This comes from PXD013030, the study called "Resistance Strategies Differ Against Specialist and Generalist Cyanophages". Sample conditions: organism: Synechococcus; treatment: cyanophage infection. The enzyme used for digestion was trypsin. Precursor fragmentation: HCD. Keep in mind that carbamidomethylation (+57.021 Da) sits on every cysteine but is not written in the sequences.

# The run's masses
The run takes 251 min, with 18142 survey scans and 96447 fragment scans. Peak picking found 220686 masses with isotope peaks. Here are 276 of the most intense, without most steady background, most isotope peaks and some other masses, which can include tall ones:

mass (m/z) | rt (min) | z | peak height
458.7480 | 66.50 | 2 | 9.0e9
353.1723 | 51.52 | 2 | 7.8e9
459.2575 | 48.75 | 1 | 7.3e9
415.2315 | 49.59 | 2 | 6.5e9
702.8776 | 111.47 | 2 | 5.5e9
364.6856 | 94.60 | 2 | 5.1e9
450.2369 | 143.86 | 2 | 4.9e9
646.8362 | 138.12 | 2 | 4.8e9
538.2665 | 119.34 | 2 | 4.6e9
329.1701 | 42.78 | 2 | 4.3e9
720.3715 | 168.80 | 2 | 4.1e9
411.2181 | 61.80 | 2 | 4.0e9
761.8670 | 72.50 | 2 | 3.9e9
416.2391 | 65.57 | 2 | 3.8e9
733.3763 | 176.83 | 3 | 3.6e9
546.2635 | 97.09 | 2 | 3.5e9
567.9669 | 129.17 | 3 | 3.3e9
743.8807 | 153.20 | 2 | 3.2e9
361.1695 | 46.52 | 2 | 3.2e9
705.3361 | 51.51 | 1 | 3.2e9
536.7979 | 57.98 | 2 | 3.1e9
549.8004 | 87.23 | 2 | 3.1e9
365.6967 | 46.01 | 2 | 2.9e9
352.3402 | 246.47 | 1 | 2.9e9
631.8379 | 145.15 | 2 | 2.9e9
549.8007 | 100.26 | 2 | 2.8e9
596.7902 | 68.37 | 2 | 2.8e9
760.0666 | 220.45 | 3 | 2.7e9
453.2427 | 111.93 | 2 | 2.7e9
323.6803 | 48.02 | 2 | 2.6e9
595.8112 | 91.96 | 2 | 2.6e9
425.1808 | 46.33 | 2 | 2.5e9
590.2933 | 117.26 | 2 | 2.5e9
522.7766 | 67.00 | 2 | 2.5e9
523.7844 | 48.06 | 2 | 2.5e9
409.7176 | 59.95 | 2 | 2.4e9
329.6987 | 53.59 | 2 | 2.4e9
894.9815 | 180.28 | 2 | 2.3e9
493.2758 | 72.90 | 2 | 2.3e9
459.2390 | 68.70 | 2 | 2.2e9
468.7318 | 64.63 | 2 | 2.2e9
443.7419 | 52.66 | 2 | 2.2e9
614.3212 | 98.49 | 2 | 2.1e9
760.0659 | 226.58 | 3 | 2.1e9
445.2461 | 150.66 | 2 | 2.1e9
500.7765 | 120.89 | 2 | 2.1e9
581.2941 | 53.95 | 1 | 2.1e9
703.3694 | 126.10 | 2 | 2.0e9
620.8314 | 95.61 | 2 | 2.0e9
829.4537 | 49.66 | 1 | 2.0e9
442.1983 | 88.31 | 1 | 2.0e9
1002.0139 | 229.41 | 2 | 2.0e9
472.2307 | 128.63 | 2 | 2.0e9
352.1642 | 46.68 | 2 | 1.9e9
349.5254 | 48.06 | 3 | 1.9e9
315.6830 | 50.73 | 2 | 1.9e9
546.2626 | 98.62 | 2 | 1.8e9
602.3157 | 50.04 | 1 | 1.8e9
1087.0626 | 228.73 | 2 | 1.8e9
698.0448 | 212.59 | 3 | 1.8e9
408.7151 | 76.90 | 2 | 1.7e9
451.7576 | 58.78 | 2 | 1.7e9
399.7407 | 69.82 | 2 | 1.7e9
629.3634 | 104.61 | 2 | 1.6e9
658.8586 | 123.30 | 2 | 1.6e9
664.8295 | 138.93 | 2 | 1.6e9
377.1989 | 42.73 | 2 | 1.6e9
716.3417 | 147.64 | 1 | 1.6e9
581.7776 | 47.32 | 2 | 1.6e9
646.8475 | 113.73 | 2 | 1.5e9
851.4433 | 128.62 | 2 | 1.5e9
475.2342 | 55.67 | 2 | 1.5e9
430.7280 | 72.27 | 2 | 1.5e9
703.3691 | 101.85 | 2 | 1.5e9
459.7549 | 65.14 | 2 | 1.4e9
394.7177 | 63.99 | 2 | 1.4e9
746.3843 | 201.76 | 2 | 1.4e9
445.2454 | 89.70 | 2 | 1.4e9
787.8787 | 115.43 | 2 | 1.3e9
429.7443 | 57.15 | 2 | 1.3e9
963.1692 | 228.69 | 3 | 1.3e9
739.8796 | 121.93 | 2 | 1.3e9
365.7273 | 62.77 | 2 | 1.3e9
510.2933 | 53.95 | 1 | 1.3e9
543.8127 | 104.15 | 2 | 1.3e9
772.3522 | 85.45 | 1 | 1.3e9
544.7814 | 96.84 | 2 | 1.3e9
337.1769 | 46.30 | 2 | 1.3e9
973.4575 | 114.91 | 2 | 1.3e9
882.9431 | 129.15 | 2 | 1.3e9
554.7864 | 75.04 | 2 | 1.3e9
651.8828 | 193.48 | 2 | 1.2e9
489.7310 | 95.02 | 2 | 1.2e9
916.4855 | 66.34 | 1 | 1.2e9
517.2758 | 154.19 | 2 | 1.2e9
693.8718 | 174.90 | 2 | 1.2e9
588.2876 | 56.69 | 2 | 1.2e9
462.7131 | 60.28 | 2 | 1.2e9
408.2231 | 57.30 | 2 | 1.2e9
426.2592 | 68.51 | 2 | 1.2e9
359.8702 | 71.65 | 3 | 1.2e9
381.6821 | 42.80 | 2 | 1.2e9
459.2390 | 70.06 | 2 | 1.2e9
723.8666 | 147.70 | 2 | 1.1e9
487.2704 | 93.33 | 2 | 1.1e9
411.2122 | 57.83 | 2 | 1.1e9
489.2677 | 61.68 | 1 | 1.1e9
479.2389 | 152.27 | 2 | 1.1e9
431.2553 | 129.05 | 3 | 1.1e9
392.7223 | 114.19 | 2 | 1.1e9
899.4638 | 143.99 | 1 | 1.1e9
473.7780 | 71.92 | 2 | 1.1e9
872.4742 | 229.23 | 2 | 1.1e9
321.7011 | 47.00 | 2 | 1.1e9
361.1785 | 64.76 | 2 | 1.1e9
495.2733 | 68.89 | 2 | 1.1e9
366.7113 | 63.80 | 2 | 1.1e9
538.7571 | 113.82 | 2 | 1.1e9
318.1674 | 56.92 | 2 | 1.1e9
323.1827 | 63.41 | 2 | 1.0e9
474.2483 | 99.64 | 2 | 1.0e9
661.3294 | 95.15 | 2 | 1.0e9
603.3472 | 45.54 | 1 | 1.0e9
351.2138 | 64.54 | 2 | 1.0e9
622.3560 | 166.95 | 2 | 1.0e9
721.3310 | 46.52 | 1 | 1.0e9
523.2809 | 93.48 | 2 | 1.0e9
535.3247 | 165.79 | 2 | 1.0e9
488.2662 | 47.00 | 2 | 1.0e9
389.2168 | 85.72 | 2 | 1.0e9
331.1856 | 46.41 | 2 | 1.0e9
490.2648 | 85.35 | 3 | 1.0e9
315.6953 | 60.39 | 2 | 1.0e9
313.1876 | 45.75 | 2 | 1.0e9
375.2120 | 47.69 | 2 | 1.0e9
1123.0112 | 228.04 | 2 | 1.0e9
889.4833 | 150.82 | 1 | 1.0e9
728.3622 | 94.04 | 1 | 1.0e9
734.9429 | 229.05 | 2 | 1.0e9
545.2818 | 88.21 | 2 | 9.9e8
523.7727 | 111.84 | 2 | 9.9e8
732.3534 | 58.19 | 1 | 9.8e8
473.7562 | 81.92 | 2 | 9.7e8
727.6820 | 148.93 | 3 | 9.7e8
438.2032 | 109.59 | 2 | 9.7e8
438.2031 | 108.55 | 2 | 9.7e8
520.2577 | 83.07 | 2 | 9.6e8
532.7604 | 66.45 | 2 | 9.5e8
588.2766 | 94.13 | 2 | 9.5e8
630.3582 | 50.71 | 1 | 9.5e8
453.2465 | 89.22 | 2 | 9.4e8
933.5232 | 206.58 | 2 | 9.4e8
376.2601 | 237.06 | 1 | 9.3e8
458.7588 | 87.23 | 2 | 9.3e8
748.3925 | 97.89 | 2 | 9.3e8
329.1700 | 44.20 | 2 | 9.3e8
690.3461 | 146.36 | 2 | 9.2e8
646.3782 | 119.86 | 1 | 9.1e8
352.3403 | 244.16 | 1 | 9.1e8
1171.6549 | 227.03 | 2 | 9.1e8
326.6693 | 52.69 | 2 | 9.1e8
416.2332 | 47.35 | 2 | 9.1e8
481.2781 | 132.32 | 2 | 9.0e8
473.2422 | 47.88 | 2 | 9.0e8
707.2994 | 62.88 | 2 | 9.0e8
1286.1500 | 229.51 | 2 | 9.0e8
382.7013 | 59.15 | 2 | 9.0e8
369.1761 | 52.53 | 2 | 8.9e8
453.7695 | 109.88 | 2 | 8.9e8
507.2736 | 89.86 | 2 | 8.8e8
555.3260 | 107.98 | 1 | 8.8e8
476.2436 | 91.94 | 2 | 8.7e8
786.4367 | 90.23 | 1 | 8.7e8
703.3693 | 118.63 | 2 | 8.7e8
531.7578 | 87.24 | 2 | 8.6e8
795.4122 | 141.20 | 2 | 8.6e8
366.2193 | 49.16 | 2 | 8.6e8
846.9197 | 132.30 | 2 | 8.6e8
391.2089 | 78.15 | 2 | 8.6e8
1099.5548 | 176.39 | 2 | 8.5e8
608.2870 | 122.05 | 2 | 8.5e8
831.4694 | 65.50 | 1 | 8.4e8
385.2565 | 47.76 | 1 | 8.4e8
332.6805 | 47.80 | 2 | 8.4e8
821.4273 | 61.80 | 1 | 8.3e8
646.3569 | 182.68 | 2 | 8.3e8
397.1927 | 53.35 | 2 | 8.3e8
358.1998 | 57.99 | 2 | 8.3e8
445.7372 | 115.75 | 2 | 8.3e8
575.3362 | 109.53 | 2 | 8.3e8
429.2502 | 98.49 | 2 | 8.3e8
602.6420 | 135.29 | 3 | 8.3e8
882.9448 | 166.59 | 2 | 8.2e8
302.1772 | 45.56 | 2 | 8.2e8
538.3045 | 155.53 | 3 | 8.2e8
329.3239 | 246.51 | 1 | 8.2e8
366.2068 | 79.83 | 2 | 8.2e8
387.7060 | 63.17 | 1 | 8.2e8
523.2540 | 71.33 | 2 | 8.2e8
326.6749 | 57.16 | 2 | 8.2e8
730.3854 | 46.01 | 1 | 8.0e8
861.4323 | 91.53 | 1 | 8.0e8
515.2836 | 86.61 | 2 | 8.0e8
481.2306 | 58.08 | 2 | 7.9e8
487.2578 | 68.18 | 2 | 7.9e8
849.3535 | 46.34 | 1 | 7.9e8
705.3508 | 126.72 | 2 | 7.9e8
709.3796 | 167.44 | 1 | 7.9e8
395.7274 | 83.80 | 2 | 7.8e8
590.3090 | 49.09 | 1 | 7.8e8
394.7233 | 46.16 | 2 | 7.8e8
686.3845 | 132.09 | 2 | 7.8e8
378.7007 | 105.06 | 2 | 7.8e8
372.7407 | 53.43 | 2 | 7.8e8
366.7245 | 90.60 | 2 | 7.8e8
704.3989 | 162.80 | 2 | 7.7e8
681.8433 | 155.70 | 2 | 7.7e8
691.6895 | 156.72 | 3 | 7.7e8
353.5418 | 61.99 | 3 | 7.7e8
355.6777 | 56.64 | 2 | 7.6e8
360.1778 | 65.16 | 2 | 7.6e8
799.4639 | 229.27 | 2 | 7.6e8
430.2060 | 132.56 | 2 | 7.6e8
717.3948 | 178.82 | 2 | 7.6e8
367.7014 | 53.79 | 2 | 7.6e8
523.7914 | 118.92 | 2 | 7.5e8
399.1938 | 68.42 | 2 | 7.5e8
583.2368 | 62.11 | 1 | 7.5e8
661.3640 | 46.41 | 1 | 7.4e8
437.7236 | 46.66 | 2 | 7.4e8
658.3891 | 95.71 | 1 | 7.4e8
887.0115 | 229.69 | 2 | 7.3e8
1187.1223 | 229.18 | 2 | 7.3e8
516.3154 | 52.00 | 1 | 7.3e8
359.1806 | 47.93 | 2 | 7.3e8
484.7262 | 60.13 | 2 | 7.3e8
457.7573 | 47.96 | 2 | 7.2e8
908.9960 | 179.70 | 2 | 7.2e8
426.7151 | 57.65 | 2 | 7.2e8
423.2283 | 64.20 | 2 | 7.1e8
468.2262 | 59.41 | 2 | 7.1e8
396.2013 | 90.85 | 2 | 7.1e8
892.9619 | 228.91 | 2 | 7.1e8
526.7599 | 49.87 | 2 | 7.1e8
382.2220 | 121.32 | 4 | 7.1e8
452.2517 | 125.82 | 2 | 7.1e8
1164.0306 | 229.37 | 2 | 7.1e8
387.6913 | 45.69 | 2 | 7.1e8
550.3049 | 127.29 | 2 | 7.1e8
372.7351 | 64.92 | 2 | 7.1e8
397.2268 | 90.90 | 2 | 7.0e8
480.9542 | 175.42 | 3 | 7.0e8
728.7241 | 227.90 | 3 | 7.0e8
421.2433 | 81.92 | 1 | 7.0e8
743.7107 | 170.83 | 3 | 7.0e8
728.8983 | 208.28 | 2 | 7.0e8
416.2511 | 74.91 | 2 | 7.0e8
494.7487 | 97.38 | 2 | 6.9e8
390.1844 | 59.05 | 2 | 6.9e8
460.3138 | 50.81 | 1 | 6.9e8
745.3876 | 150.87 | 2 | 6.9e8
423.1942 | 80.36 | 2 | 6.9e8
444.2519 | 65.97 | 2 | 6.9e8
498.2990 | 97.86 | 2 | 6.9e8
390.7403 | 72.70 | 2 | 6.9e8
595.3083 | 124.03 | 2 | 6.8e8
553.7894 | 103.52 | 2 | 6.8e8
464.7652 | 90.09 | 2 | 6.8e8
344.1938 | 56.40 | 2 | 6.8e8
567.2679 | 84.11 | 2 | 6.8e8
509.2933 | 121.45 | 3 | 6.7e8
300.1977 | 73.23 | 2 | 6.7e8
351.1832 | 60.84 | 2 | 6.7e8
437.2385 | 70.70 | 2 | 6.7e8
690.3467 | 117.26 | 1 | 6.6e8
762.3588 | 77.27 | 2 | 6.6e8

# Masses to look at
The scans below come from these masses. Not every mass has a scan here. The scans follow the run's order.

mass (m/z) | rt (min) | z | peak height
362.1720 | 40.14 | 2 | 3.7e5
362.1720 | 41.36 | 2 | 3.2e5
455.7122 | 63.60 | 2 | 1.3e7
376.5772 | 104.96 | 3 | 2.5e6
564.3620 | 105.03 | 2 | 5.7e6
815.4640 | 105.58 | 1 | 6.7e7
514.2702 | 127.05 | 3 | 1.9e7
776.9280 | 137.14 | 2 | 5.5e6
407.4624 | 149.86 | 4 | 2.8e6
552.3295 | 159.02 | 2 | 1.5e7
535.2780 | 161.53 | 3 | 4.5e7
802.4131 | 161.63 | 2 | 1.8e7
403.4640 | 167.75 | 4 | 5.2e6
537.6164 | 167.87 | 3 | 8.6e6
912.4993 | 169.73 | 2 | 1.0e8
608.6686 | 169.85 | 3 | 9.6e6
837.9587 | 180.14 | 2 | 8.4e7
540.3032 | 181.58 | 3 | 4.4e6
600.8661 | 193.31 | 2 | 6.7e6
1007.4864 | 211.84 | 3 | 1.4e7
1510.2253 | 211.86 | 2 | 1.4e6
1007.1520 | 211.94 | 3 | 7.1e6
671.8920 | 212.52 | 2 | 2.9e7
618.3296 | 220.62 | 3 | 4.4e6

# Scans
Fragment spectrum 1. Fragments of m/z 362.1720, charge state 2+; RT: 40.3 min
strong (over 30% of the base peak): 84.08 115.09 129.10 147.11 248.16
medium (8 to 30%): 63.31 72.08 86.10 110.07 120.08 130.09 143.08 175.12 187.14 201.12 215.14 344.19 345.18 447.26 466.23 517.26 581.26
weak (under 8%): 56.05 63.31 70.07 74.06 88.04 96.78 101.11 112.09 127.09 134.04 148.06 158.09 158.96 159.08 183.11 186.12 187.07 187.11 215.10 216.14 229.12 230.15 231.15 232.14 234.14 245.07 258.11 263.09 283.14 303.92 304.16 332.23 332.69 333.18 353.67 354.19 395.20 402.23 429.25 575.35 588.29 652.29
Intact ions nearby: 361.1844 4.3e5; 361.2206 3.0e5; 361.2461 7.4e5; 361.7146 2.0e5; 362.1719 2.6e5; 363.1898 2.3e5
Marked peaks: y1 (147.11); y2 (248.16); y3 (395.20); y4 (466.23); y5 (581.26); y6 (652.29); b2 (143.08); b3 (258.11); y1-H2O (129.10); y1-NH3 (130.09); y2-H2O (230.15); y4-CH4SO (402.23); y5-CH4SO (517.26); a2 (115.09); Imm-T (74.06); Imm-K-NH3 (84.08); Imm-D (88.04); Imm-K (101.11)
Top hit: AADAM(ox)TK
Estimated probability: 99%
Also possible: none close

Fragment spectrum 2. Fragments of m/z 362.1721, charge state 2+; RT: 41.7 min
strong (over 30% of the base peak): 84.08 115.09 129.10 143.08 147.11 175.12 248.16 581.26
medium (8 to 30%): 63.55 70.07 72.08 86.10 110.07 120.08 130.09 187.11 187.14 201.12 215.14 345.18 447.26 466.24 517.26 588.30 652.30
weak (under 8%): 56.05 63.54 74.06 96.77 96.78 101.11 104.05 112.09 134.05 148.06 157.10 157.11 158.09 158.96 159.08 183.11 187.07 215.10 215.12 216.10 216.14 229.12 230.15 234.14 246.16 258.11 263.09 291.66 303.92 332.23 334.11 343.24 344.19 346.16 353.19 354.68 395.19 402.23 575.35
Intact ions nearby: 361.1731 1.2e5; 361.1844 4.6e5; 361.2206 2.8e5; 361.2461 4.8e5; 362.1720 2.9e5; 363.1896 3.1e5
Same precursor as scan 1. Shared peaks include that scan's b2, b3, y1, y2, y3, y4, y5 and y6.
Marked peaks: y1 (147.11); y2 (248.16); y3 (395.19); y4 (466.24); y5 (581.26); y6 (652.30); b2 (143.08); b3 (258.11); y1-H2O (129.10); y1-NH3 (130.09); y2-H2O (230.15); y4-CH4SO (402.23); y5-CH4SO (517.26); y6-CH4SO (588.30); a2 (115.09); internal DAM(ox) (334.11); Imm-T (74.06); Imm-K-NH3 (84.08); Imm-K (101.11); Imm-M (104.05)
Top hit: AADAM(ox)TK
Estimated probability: 99%
Also possible: none close

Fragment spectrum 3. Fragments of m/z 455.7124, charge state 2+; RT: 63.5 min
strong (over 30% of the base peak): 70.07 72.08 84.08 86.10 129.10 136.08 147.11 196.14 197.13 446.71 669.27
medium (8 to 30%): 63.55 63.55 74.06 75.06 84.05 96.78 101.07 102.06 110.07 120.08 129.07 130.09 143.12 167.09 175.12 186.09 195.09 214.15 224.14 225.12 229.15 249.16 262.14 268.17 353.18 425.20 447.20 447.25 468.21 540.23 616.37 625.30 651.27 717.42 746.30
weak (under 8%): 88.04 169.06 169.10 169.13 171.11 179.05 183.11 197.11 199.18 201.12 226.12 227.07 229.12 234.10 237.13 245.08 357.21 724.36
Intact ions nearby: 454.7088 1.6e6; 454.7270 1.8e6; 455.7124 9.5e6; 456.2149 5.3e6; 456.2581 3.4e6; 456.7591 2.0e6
Marked peaks: y1 (147.11); y2 (262.14); y3 (425.20); y4 (540.23); y5 (669.27); y1-H2O (129.10); y1-NH3 (130.09); y5-H2O (651.27); b2-H2O (224.14); b2-NH3 (225.12); b3-H2O (353.18); b4-H2O (468.21); b6-H2O (746.30); a1 (101.07); a2 (214.15); p-H2O++ (446.71); p-NH3++ (447.20); Imm-E-H2O (84.05); Imm-K-NH3 (84.08); Imm-L/I (86.10); Imm-D (88.04); Imm-E (102.06); Imm-Y (136.08)
Top hit: QIEDYDK
Estimated probability: 99%
Also possible: none close

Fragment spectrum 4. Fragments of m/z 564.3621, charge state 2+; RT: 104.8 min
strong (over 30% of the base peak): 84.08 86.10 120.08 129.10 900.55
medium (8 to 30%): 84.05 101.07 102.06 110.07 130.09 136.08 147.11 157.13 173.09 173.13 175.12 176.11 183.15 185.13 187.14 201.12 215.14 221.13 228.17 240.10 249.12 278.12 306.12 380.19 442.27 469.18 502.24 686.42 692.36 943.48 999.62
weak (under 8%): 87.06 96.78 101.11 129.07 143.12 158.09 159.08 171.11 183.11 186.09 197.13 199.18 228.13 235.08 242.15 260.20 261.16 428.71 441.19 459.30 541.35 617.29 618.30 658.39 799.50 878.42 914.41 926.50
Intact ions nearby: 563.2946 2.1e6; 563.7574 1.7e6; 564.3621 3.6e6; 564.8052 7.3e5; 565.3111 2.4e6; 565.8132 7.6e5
Marked peaks: y1 (147.11); y2 (260.20); y4 (459.30); y6 (686.42); y7 (799.50); y8 (900.55); y9 (999.62); b2 (228.17); y1-H2O (129.10); y1-NH3 (130.09); y4-NH3 (442.27); a1 (101.11); Imm-Q-NH3 (84.05); Imm-K-NH3 (84.08); Imm-L/I (86.10); Imm-Q (101.07)
Top hit: KVTIQVQALK
Estimated probability: 99%
Also possible: none close

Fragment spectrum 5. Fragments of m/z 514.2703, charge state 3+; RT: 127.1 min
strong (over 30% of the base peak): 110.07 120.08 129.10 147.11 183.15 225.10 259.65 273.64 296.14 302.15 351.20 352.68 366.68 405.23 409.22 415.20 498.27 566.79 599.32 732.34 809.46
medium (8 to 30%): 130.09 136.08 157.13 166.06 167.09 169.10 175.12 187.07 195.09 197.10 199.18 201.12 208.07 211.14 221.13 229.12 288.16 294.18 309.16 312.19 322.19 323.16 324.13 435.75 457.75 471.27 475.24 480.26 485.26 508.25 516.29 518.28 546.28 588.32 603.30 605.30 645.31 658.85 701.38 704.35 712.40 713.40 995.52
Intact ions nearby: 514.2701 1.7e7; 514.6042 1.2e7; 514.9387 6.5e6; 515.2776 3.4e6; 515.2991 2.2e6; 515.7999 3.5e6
Marked peaks: y1 (147.11); y2 (294.18); y3 (351.20); y4 (498.27); y5 (599.32); y6 (712.40); y7 (809.46); y7++ (405.23); y9 (995.52); y10++ (566.79); y12++ (658.85); y13+++ (485.26); b2 (225.10); b3 (296.14); b4 (409.22); b5 (546.28); b5++ (273.64); b6 (603.30); b6++ (302.15); b7 (732.34); b7++ (366.68); b8++ (415.20); y1-H2O (129.10); y1-NH3 (130.09); a2 (197.10); a5 (518.28); a7 (704.35); internal HG-CO (167.09); internal PI-CO (183.15); internal GE (187.07); internal HG (195.09); internal PI (211.14); internal PIT (312.19); internal HAI (322.19); internal HGE (324.13); Imm-H (110.07); Imm-F (120.08)
Top hit: SHAIHGEPITFGFK
Estimated probability: 99%
Also possible: none close

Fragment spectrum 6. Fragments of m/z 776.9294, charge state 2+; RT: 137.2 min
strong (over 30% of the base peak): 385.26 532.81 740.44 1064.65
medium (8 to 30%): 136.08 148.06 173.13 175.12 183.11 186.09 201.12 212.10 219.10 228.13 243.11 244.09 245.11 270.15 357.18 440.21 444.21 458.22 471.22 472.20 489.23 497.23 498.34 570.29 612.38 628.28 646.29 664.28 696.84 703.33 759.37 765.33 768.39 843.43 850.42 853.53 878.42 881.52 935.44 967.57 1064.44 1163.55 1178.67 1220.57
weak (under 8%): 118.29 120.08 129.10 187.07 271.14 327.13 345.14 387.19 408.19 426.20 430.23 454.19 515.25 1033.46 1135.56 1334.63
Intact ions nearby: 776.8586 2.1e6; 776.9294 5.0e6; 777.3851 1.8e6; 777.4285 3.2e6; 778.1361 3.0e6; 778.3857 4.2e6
Marked peaks: y1 (175.12); y3 (385.26); y4 (498.34); y5 (612.38); y6 (740.44); y7 (853.53); y8 (967.57); y9++ (532.81); y10 (1178.67); b2 (201.12); b5 (489.23); b2-H2O (183.11); b3-H2O (270.15); b4-H2O (357.18); b5-H2O (471.22); b5-NH3 (472.20); a2 (173.13)
Top hit: LSSSNPNLQNIPIR
Estimated probability: 99%
Also possible: none close

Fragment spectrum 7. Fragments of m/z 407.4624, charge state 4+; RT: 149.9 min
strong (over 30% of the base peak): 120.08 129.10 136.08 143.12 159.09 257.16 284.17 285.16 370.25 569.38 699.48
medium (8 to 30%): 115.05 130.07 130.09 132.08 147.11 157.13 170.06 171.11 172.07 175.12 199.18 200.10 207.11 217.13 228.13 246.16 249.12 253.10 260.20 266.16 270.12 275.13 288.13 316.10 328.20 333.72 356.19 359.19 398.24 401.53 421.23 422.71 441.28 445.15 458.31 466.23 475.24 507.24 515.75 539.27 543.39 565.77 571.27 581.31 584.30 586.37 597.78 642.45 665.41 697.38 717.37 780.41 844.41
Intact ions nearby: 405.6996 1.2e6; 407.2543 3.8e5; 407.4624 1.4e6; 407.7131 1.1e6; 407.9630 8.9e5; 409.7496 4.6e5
Marked peaks: y1 (147.11); y2 (284.17); y3 (421.23); y4 (584.30); y5 (697.38); y6 (844.41); y6++ (422.71); y7++ (515.75); b2 (115.05); b3 (172.07); b4 (285.16); b5 (398.24); y1-H2O (129.10); y1-NH3 (130.09); y2-H2O (266.16); y6-CH4SO (780.41); y7-NH3++ (507.24); y8-NH3++ (571.27); a4 (257.16); a5 (370.25); internal GGI (228.13); Imm-Y (136.08); Imm-W (159.09)
Top hit: GGGILAQWM(ox)LYHHK
Estimated probability: 60%
Also possible: GGGIIAQWM(ox)LYHHK [35%]
Mass alone cannot separate the I and L versions.

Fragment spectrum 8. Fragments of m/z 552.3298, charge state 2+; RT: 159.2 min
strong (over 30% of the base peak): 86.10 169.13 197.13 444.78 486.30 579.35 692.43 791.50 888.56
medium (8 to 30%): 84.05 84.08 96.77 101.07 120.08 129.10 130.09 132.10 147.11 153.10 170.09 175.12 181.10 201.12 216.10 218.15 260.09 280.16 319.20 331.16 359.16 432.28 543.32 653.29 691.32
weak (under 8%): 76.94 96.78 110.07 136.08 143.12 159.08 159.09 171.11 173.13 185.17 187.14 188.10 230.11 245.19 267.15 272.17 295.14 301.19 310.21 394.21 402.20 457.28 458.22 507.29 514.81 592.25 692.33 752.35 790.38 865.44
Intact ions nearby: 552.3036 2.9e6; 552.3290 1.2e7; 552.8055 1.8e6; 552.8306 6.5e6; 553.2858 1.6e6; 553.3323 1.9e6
Marked peaks: y1 (147.11); y2 (218.15); y3 (319.20); y4 (432.28); y5 (579.35); y6 (692.43); y7 (791.50); y8 (888.56); y8++ (444.78); b3 (216.10); y1-H2O (129.10); y1-NH3 (130.09); y2-NH3 (201.12); y3-H2O (301.19); y9-H2O++ (486.30); y10-H2O++ (514.81); b4-H2O (295.14); b5-H2O (394.21); b6-H2O (507.29); a3 (188.10); p-H2O++ (543.32); internal GT (159.08); internal PV-CO (169.13); internal PV (197.13); internal PVI (310.21); internal PVIF (457.28); Imm-K-NH3 (84.08); Imm-L/I (86.10); Imm-F (120.08)
Top hit: GGTPVIFLTAK
Estimated probability: 99%
Also possible: none close

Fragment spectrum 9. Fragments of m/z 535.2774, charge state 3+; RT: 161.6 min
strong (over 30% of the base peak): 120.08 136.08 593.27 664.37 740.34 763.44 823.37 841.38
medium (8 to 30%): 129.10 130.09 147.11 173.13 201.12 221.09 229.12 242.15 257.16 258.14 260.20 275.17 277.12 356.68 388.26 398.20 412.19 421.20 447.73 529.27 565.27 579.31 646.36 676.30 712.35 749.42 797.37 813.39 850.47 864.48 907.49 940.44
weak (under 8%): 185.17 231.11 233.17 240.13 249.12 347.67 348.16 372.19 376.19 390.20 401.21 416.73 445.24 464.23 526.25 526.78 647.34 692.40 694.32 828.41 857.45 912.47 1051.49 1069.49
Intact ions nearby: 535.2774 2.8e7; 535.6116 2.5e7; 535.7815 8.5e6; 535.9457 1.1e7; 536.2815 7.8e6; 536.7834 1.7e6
Marked peaks: y1 (147.11); y2 (275.17); y3 (388.26); y5 (664.37); y6 (763.44); y7 (864.48); b5 (593.27); b6 (740.34); b7 (841.38); b7++ (421.20); b9 (1069.49); y1-H2O (129.10); y1-NH3 (130.09); y2-H2O (257.16); y2-NH3 (258.14); y5-H2O (646.36); y5-NH3 (647.34); b7-H2O (823.37); b7-H2O++ (412.19); b9-H2O (1051.49); b9-H2O++ (526.25); a5 (565.27); a6 (712.35); a7 (813.39); p-H2O+++ (529.27); internal TV-CO (173.13); internal TV (201.12); internal VE (229.12); internal FT-H2O (231.11); internal LQ (242.15); internal FT (249.12); internal EF (277.12); internal EFL-H2O (372.19); internal VEF (376.19); internal EFL (390.20); Imm-F (120.08); Imm-Y (136.08)
Top hit: YRGSEFTVEFLQK
Estimated probability: 99%
Also possible: none close

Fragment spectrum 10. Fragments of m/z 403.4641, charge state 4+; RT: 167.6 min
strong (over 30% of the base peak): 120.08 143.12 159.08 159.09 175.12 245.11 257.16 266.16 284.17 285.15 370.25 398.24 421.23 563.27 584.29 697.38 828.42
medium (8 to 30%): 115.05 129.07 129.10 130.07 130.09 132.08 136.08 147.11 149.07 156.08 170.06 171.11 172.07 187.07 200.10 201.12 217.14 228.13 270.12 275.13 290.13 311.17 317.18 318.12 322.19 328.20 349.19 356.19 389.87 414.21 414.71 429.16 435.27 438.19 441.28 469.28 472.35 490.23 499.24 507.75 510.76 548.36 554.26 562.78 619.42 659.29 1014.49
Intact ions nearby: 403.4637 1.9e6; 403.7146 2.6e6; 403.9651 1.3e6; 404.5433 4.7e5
Marked peaks: y1 (147.11); y2 (284.17); y3 (421.23); y4 (584.29); y5 (697.38); y5++ (349.19); y6 (828.42); y6++ (414.71); y7 (1014.49); y7++ (507.75); b2 (115.05); b3 (172.07); b4 (285.15); b5 (398.24); b6 (469.28); y1-H2O (129.10); y1-NH3 (130.09); y2-H2O (266.16); y7-NH3++ (499.24); y8-NH3++ (563.27); a4 (257.16); a5 (370.25); a6 (441.28); internal GGI (228.13); internal LYH (414.21); internal YHH (438.19); Imm-Y (136.08); Imm-W (159.09)
Top hit: GGGILAQWMLYHHK
Estimated probability: 60%
Also possible: GGGIIAQWMLYHHK [35%]
Mass alone cannot separate the I and L versions.

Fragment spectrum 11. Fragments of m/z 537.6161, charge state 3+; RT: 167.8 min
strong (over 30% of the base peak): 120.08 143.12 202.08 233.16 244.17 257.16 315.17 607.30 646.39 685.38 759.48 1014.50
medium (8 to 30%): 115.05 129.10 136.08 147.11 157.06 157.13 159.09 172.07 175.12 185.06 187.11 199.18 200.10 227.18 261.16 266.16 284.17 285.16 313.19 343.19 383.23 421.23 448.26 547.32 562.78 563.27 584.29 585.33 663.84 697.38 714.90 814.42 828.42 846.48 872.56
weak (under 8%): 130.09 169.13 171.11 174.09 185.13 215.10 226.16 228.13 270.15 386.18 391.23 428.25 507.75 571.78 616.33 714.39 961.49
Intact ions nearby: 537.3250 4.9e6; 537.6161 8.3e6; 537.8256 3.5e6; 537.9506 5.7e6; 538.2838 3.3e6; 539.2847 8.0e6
Marked peaks: y1 (147.11); y2 (284.17); y3 (421.23); y4 (584.29); y5 (697.38); y6 (828.42); y7 (1014.50); y7++ (507.75); y8++ (571.78); y9++ (607.30); y10++ (663.84); b2 (115.05); b3 (172.07); b4 (285.16); y1-H2O (129.10); y1-NH3 (130.09); y2-H2O (266.16); y8-NH3++ (563.27); a4 (257.16); internal GGI (228.13); internal LAQ (313.19); internal AQW (386.18); Imm-Y (136.08); Imm-W (159.09)
Top hit: GGGILAQWMLYHHK
Estimated probability: 60%
Also possible: GGGIIAQWMLYHHK [35%]
Mass alone cannot separate the I and L versions.

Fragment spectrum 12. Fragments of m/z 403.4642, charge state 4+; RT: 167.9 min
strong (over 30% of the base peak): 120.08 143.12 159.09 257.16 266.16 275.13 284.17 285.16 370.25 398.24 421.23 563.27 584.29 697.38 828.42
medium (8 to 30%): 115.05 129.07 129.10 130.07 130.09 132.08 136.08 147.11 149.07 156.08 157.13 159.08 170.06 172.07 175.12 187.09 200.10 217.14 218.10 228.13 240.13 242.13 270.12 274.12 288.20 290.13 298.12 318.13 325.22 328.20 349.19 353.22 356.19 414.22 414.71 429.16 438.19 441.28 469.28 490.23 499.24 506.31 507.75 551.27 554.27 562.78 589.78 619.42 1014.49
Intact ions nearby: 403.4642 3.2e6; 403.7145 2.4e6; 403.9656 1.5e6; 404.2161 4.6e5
Marked peaks: y1 (147.11); y2 (284.17); y3 (421.23); y4 (584.29); y5 (697.38); y5++ (349.19); y6 (828.42); y6++ (414.71); y7 (1014.49); y7++ (507.75); b2 (115.05); b3 (172.07); b4 (285.16); b5 (398.24); b6 (469.28); y1-H2O (129.10); y1-NH3 (130.09); y2-H2O (266.16); y7-NH3++ (499.24); y8-NH3++ (563.27); a4 (257.16); a5 (370.25); a6 (441.28); internal AQ (200.10); internal GGI (228.13); internal HH (275.13); internal WM-CO (290.13); internal WM (318.13); internal LYH (414.22); internal YHH (438.19); internal LYHH (551.27); Imm-Y (136.08); Imm-W (159.09)
Top hit: GGGILAQWMLYHHK
Estimated probability: 60%
Also possible: GGGIIAQWMLYHHK [35%]
Mass alone cannot separate the I and L versions.

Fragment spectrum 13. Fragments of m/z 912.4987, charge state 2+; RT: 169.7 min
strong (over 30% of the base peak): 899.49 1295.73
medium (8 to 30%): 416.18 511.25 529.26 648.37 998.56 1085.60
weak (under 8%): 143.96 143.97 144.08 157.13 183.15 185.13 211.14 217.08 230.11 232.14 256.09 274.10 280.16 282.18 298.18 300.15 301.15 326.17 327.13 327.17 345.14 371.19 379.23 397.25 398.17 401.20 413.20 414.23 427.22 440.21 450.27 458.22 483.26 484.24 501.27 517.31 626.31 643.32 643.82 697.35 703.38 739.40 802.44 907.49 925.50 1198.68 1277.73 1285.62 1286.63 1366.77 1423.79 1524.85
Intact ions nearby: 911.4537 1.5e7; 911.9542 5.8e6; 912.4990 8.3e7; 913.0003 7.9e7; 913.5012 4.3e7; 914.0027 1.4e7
Marked peaks: y2 (232.14); y5 (517.31); y7 (703.38); y8 (802.44); y9 (899.49); y10 (998.56); y11 (1085.60); y12 (1198.68); y13 (1295.73); y13++ (648.37); y14 (1366.77); y15 (1423.79); y16 (1524.85); b2 (185.13); b3 (300.15); b4 (401.20); b5 (458.22); b6 (529.26); b7 (626.31); b8 (739.40); b10 (925.50); y13-H2O (1277.73); b5-H2O (440.21); b6-H2O (511.25); b10-H2O (907.49); a2 (157.13); a6 (501.27); internal PI-CO (183.15); internal PI (211.14); internal DT (217.08); internal TGA (230.11); internal DTG-H2O (256.09); internal DTG (274.10); internal PIS-H2O (280.16); internal API (282.18); internal PIS (298.18); internal TGAP (327.17); internal ADTG (345.14)
Top hit: IADTGAPISVPVGEATLGR
Estimated probability: 99%
Also possible: none close

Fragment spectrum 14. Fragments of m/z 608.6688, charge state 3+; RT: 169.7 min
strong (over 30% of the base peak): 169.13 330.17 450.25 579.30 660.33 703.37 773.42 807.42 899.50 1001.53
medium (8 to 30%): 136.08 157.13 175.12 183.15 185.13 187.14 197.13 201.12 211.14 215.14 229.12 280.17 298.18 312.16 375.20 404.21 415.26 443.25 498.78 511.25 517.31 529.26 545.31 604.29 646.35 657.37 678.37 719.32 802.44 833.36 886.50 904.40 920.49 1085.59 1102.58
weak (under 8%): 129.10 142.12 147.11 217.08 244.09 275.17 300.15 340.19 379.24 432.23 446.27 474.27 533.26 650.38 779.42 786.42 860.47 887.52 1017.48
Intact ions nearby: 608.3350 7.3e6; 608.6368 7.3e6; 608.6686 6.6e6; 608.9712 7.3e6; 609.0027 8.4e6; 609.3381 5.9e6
The same neutral mass as scan 13, at another charge and at about the same time. Recurring here: scan 13's b2, b3, b6, y5, y7, y8, y9 and y11.
Marked peaks: y1 (175.12); y4 (446.27); y5 (517.31); y6 (646.35); y7 (703.37); y8 (802.44); y9 (899.50); y9++ (450.25); y11 (1085.59); b2 (185.13); b3 (300.15); b6 (529.26); b6-H2O (511.25); a2 (157.13); internal PIS-H2O (280.17); internal PIS (298.18)
Top hit: IADTGAPISVPVGEATLGR
Estimated probability: 99%
Also possible: none close

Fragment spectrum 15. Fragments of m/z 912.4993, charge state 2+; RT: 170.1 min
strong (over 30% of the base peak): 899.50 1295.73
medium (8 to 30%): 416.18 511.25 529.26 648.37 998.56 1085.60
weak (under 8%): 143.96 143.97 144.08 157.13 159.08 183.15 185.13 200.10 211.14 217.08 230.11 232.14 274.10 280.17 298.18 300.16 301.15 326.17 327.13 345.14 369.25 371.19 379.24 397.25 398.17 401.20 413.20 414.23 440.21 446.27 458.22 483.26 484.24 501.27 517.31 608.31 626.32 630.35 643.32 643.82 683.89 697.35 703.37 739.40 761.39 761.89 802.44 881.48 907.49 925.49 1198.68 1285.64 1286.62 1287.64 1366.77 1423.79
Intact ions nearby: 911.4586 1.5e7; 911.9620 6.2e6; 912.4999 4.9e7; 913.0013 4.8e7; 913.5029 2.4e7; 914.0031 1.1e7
The same neutral mass as scan 14, at another charge and at about the same time. Shared peaks include scan 14's b3, b6, y4, y5, y7, y8, y9 and y11.
Marked peaks: y2 (232.14); y4 (446.27); y5 (517.31); y7 (703.37); y8 (802.44); y9 (899.50); y10 (998.56); y11 (1085.60); y12 (1198.68); y13 (1295.73); y13++ (648.37); y14 (1366.77); y14++ (683.89); y15 (1423.79); b2 (185.13); b3 (300.16); b4 (401.20); b5 (458.22); b6 (529.26); b7 (626.32); b8 (739.40); b10 (925.49); y9-H2O (881.48); b5-H2O (440.21); b6-H2O (511.25); b7-H2O (608.31); b10-H2O (907.49); a2 (157.13); a6 (501.27); internal TG (159.08); internal PI-CO (183.15); internal PI (211.14); internal DT (217.08); internal TGA (230.11); internal DTG (274.10); internal PIS-H2O (280.17); internal PIS (298.18); internal ADTG (345.14)
Top hit: IADTGAPISVPVGEATLGR
Estimated probability: 99%
Also possible: none close

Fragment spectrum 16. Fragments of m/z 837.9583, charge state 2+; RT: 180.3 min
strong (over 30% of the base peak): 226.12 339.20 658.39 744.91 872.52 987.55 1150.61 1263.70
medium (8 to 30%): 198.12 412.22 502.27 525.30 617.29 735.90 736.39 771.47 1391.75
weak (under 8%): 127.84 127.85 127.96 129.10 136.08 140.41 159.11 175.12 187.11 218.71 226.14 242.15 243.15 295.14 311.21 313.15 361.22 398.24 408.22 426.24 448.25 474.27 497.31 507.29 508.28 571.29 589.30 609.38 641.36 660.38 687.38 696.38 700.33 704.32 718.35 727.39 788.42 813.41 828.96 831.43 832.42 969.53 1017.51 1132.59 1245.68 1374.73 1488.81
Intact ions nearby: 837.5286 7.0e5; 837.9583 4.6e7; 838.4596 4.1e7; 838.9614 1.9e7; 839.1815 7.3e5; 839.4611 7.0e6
Marked peaks: no assignments
Top hit: no confident match

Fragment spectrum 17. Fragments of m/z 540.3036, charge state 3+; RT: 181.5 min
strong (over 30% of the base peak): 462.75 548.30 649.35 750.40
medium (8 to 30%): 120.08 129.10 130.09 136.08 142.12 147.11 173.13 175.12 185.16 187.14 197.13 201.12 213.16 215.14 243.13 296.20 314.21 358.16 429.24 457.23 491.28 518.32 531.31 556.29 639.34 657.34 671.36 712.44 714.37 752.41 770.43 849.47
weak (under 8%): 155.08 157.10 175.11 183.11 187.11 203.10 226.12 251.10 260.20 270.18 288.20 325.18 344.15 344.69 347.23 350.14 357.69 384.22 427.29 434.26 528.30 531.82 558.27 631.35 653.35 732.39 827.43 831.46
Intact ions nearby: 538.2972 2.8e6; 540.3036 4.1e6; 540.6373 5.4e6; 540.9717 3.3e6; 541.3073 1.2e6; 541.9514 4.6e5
Marked peaks: y1 (147.11); y2 (260.20); y3 (347.23); y4 (434.26); y5 (491.28); y6 (548.30); y7 (649.35); y7++ (325.18); y8 (750.40); y9 (849.47); y13++ (653.35); b2 (215.14); b3 (314.21); b4 (427.29); b6 (671.36); b7 (770.43); y1-H2O (129.10); y1-NH3 (130.09); y8-H2O (732.39); y9-H2O (831.46); b2-H2O (197.13); b3-H2O (296.20); b7-H2O (752.41); a2 (187.14); internal TV-CO (173.13); internal TV-H2O (183.11); internal VL-CO (185.16); internal TV (201.12); internal TT (203.10); internal VL (213.16); internal LE (243.13); internal EDV (344.15); internal LED (358.16); internal VLED (457.23)
Top hit: ITVLEDVVTTGGSSLK
Estimated probability: 99%
Also possible: none close

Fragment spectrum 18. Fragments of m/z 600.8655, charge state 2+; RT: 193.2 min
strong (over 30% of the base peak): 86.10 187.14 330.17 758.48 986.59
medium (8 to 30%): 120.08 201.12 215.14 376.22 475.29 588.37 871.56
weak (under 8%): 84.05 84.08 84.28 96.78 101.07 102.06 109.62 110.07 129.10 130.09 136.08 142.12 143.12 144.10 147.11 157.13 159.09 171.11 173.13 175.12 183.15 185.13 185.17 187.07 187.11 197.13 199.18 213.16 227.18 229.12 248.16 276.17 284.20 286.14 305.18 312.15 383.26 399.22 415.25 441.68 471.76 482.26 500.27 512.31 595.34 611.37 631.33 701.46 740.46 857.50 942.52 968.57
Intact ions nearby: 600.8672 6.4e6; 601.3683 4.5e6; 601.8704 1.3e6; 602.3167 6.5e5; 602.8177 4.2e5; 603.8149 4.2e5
Marked peaks: y1 (147.11); y2 (248.16); y3 (305.18); y4 (376.22); y5 (475.29); y6 (588.37); y7 (701.46); y8 (758.48); y9 (871.56); y10 (986.59); b2 (215.14); b3 (330.17); b5 (500.27); y1-H2O (129.10); y1-NH3 (130.09); y8-H2O (740.46); y10-H2O (968.57); b2-H2O (197.13); b3-H2O (312.15); b5-H2O (482.26); b6-H2O (595.34); a2 (187.14); internal IG-CO (143.12); internal IG (171.11); internal LV-CO (185.17); internal LL-CO (199.18); internal LD-CO (201.12); internal LV (213.16); internal LL (227.18); internal LD (229.12); internal IGL (284.20); internal DIG (286.14); internal GLLV (383.26); internal LDIG (399.22); Imm-K-NH3 (84.08); Imm-L/I (86.10)
Top hit: TLDIGLLVAGTK
Estimated probability: 99%
Also possible: none close

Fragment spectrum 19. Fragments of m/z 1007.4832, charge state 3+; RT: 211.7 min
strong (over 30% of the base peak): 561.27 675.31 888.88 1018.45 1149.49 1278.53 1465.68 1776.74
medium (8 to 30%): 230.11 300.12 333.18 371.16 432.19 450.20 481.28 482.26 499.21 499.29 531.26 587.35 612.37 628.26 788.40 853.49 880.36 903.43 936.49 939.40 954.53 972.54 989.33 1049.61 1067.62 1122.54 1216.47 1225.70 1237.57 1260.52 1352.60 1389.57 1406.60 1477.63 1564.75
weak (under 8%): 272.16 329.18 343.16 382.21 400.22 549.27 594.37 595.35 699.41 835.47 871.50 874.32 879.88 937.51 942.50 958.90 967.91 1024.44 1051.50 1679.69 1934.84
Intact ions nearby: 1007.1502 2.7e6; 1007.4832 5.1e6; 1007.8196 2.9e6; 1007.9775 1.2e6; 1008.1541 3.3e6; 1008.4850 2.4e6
Marked peaks: b3 (272.16); b4 (400.22); b5 (499.29); b6 (612.37); b7 (699.41); b9 (871.50); b10 (972.54); b4-H2O (382.21); b5-H2O (481.28); b5-NH3 (482.26); b6-H2O (594.37); b6-NH3 (595.35); b9-H2O (853.49); b10-H2O (954.53); b11-H2O (1067.62); b13-H2O (1225.70)
Top hit: GLTQVLSTATLGTPSDAQEM(ox)DDLNPSPDK isolated at M+3
Estimated probability: 50%
Also possible: GLTQVLSTATLGTPSDAQEM(ox)DDLN(deam)PSPDK isolated at M+2 [25%]; GLTQVLSTATLGTPSDAQ(deam)EM(ox)DDLNPSPDK isolated at M+2 [5%]; other [20%]
The 1 Da shift has two readings: isotope or deamidation.

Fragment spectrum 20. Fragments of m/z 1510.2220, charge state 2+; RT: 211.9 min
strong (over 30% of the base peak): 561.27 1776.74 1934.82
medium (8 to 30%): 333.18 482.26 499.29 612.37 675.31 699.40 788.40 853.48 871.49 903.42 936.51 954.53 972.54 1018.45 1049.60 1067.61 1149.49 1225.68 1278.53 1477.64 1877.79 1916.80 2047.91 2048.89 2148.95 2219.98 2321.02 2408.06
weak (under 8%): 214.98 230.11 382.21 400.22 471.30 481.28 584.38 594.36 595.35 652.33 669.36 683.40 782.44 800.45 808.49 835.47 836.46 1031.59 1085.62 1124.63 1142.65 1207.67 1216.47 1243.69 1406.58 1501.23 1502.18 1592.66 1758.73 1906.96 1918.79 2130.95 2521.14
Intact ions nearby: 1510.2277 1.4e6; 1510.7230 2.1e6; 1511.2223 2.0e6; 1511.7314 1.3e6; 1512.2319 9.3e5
Marked peaks: b4 (400.22); b5 (499.29); b6 (612.37); b7 (699.40); b8 (800.45); b9 (871.49); b10 (972.54); b11 (1085.62); b12 (1142.65); b13 (1243.69); b4-H2O (382.21); b5-H2O (481.28); b5-NH3 (482.26); b6-H2O (594.36); b6-NH3 (595.35); b8-H2O (782.44); b9-H2O (853.48); b10-H2O (954.53); b11-H2O (1067.61); b12-H2O (1124.63); b13-H2O (1225.68); a6 (584.38)
Top hit: GLTQVLSTATLGTPSDAQEM(ox)DDLNPSPDK isolated at M+2
Estimated probability: 65%
Also possible: GLTQVLSTATLGTPSDAQEM(ox)DDLN(deam)PSPDK isolated at M+1 [10%]; other [25%]
The 1 Da shift has two readings: isotope or deamidation.

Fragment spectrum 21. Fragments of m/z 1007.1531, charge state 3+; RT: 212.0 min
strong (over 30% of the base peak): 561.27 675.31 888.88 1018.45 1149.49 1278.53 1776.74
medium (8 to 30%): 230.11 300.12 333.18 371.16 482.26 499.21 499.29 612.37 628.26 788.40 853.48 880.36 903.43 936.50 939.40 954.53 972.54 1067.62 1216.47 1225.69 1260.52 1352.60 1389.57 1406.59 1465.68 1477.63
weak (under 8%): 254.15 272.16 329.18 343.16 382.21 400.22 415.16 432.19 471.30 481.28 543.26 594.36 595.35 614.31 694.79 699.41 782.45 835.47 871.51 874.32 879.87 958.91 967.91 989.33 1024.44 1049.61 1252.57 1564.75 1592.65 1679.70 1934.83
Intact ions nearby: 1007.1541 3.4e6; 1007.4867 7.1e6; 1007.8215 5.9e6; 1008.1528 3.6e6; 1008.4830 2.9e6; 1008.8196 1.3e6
Marked peaks: b3 (272.16); b4 (400.22); b5 (499.29); b6 (612.37); b7 (699.41); b9 (871.51); b10 (972.54); b3-H2O (254.15); b4-H2O (382.21); b5-H2O (481.28); b5-NH3 (482.26); b6-H2O (594.36); b6-NH3 (595.35); b8-H2O (782.45); b9-H2O (853.48); b10-H2O (954.53); b11-H2O (1067.62); b13-H2O (1225.69)
Top hit: GLTQVLSTATLGTPSDAQEM(ox)DDLNPSPDK isolated at M+2
Estimated probability: 80%
Also possible: other [20%]

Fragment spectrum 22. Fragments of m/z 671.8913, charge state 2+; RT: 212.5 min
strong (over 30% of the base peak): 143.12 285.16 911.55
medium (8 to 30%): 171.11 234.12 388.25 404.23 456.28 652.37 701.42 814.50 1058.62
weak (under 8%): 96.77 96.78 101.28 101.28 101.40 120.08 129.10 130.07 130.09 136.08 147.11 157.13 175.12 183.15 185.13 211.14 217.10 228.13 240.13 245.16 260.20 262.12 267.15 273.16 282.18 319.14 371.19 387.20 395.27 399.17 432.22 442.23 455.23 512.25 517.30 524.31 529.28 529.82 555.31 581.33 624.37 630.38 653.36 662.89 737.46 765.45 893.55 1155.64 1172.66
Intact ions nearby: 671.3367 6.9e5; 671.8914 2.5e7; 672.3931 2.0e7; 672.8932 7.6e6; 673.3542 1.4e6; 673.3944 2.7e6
Marked peaks: y1 (147.11); y2 (260.20); y4 (388.25); y5 (517.30); y6 (630.38); y7 (701.42); y8 (814.50); y9 (911.55); y9++ (456.28); y10 (1058.62); y10++ (529.82); y11 (1172.66); b2 (171.11); b3 (285.16); b4 (432.22); b5 (529.28); y1-H2O (129.10); y1-NH3 (130.09); y9-H2O (893.55); y11-NH3 (1155.64); b3-H2O (267.15); b5-NH3 (512.25); a2 (143.12); a4 (404.23); p-H2O++ (662.89); internal IA-CO (157.13); internal PI-CO (183.15); internal IA (185.13); internal PI (211.14); internal IN (228.13); internal NF-CO (234.12); internal NF (262.12); internal PIA (282.18); internal ALEG (371.19); internal PIAL (395.27); internal PIALE (524.31); internal PIALEG (581.33); Imm-F (120.08)
Top hit: GINFPIALEGALK
Estimated probability: 99%
Also possible: none close

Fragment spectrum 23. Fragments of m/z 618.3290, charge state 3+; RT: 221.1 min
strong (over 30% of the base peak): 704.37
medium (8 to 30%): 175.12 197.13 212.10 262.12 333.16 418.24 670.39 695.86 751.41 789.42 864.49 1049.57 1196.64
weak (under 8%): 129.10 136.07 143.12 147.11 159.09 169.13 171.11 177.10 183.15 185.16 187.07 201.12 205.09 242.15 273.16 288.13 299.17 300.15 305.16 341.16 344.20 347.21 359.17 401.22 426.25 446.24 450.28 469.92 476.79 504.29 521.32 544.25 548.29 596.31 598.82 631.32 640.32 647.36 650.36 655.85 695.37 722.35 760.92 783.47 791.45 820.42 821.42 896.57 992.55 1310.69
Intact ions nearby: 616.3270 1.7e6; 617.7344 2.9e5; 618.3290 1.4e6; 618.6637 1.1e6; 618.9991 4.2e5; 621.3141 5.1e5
Marked peaks: y3 (450.28); y4 (521.32); y5 (650.36); y6 (751.41); y7 (864.49); y8 (992.55); y9 (1049.57); y10 (1196.64); y10++ (598.82); y11 (1310.69); y11++ (655.85); y12++ (704.37); y13++ (760.92); y14++ (789.42); b4 (333.16); b5 (446.24); y4-NH3 (504.29); y12-H2O++ (695.37); y12-NH3++ (695.86); a4 (305.16); a5 (418.24); internal PN (212.10); internal NF (262.12); internal GQL (299.17); internal PNF (359.17); internal PNFGQ (544.25)
Top hit: AGFGLPNFGQLTEAFRK
Estimated probability: 99%
Also possible: none close

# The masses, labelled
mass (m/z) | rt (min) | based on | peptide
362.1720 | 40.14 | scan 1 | AADAM(ox)TK
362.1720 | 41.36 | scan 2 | AADAM(ox)TK
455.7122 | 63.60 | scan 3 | QIEDYDK
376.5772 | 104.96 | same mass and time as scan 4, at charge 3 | KVTIQVQALK
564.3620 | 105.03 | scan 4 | KVTIQVQALK
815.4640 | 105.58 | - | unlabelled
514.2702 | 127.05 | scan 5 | SHAIHGEPITFGFK
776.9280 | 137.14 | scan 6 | LSSSNPNLQNIPIR
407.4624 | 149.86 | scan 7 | GGGILAQWM(ox)LYHHK (I or L uncertain)
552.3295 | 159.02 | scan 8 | GGTPVIFLTAK
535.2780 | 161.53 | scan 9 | YRGSEFTVEFLQK
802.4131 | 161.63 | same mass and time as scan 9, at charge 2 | YRGSEFTVEFLQK
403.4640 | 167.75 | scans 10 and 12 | GGGILAQWMLYHHK (I or L uncertain)
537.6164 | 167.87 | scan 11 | GGGILAQWMLYHHK (I or L uncertain)
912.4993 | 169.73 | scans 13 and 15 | IADTGAPISVPVGEATLGR
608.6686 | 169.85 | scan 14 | IADTGAPISVPVGEATLGR
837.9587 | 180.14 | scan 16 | unlabelled
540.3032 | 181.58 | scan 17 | ITVLEDVVTTGGSSLK
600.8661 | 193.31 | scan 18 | TLDIGLLVAGTK
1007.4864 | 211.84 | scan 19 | GLTQVLSTATLGTPSDAQEM(ox)DDLNPSPDK isolated at M+3 (uncertain)
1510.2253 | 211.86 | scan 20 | GLTQVLSTATLGTPSDAQEM(ox)DDLNPSPDK isolated at M+2 (uncertain)
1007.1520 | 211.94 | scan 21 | GLTQVLSTATLGTPSDAQEM(ox)DDLNPSPDK isolated at M+2 (uncertain)
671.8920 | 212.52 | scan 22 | GINFPIALEGALK
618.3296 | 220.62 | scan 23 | AGFGLPNFGQLTEAFRK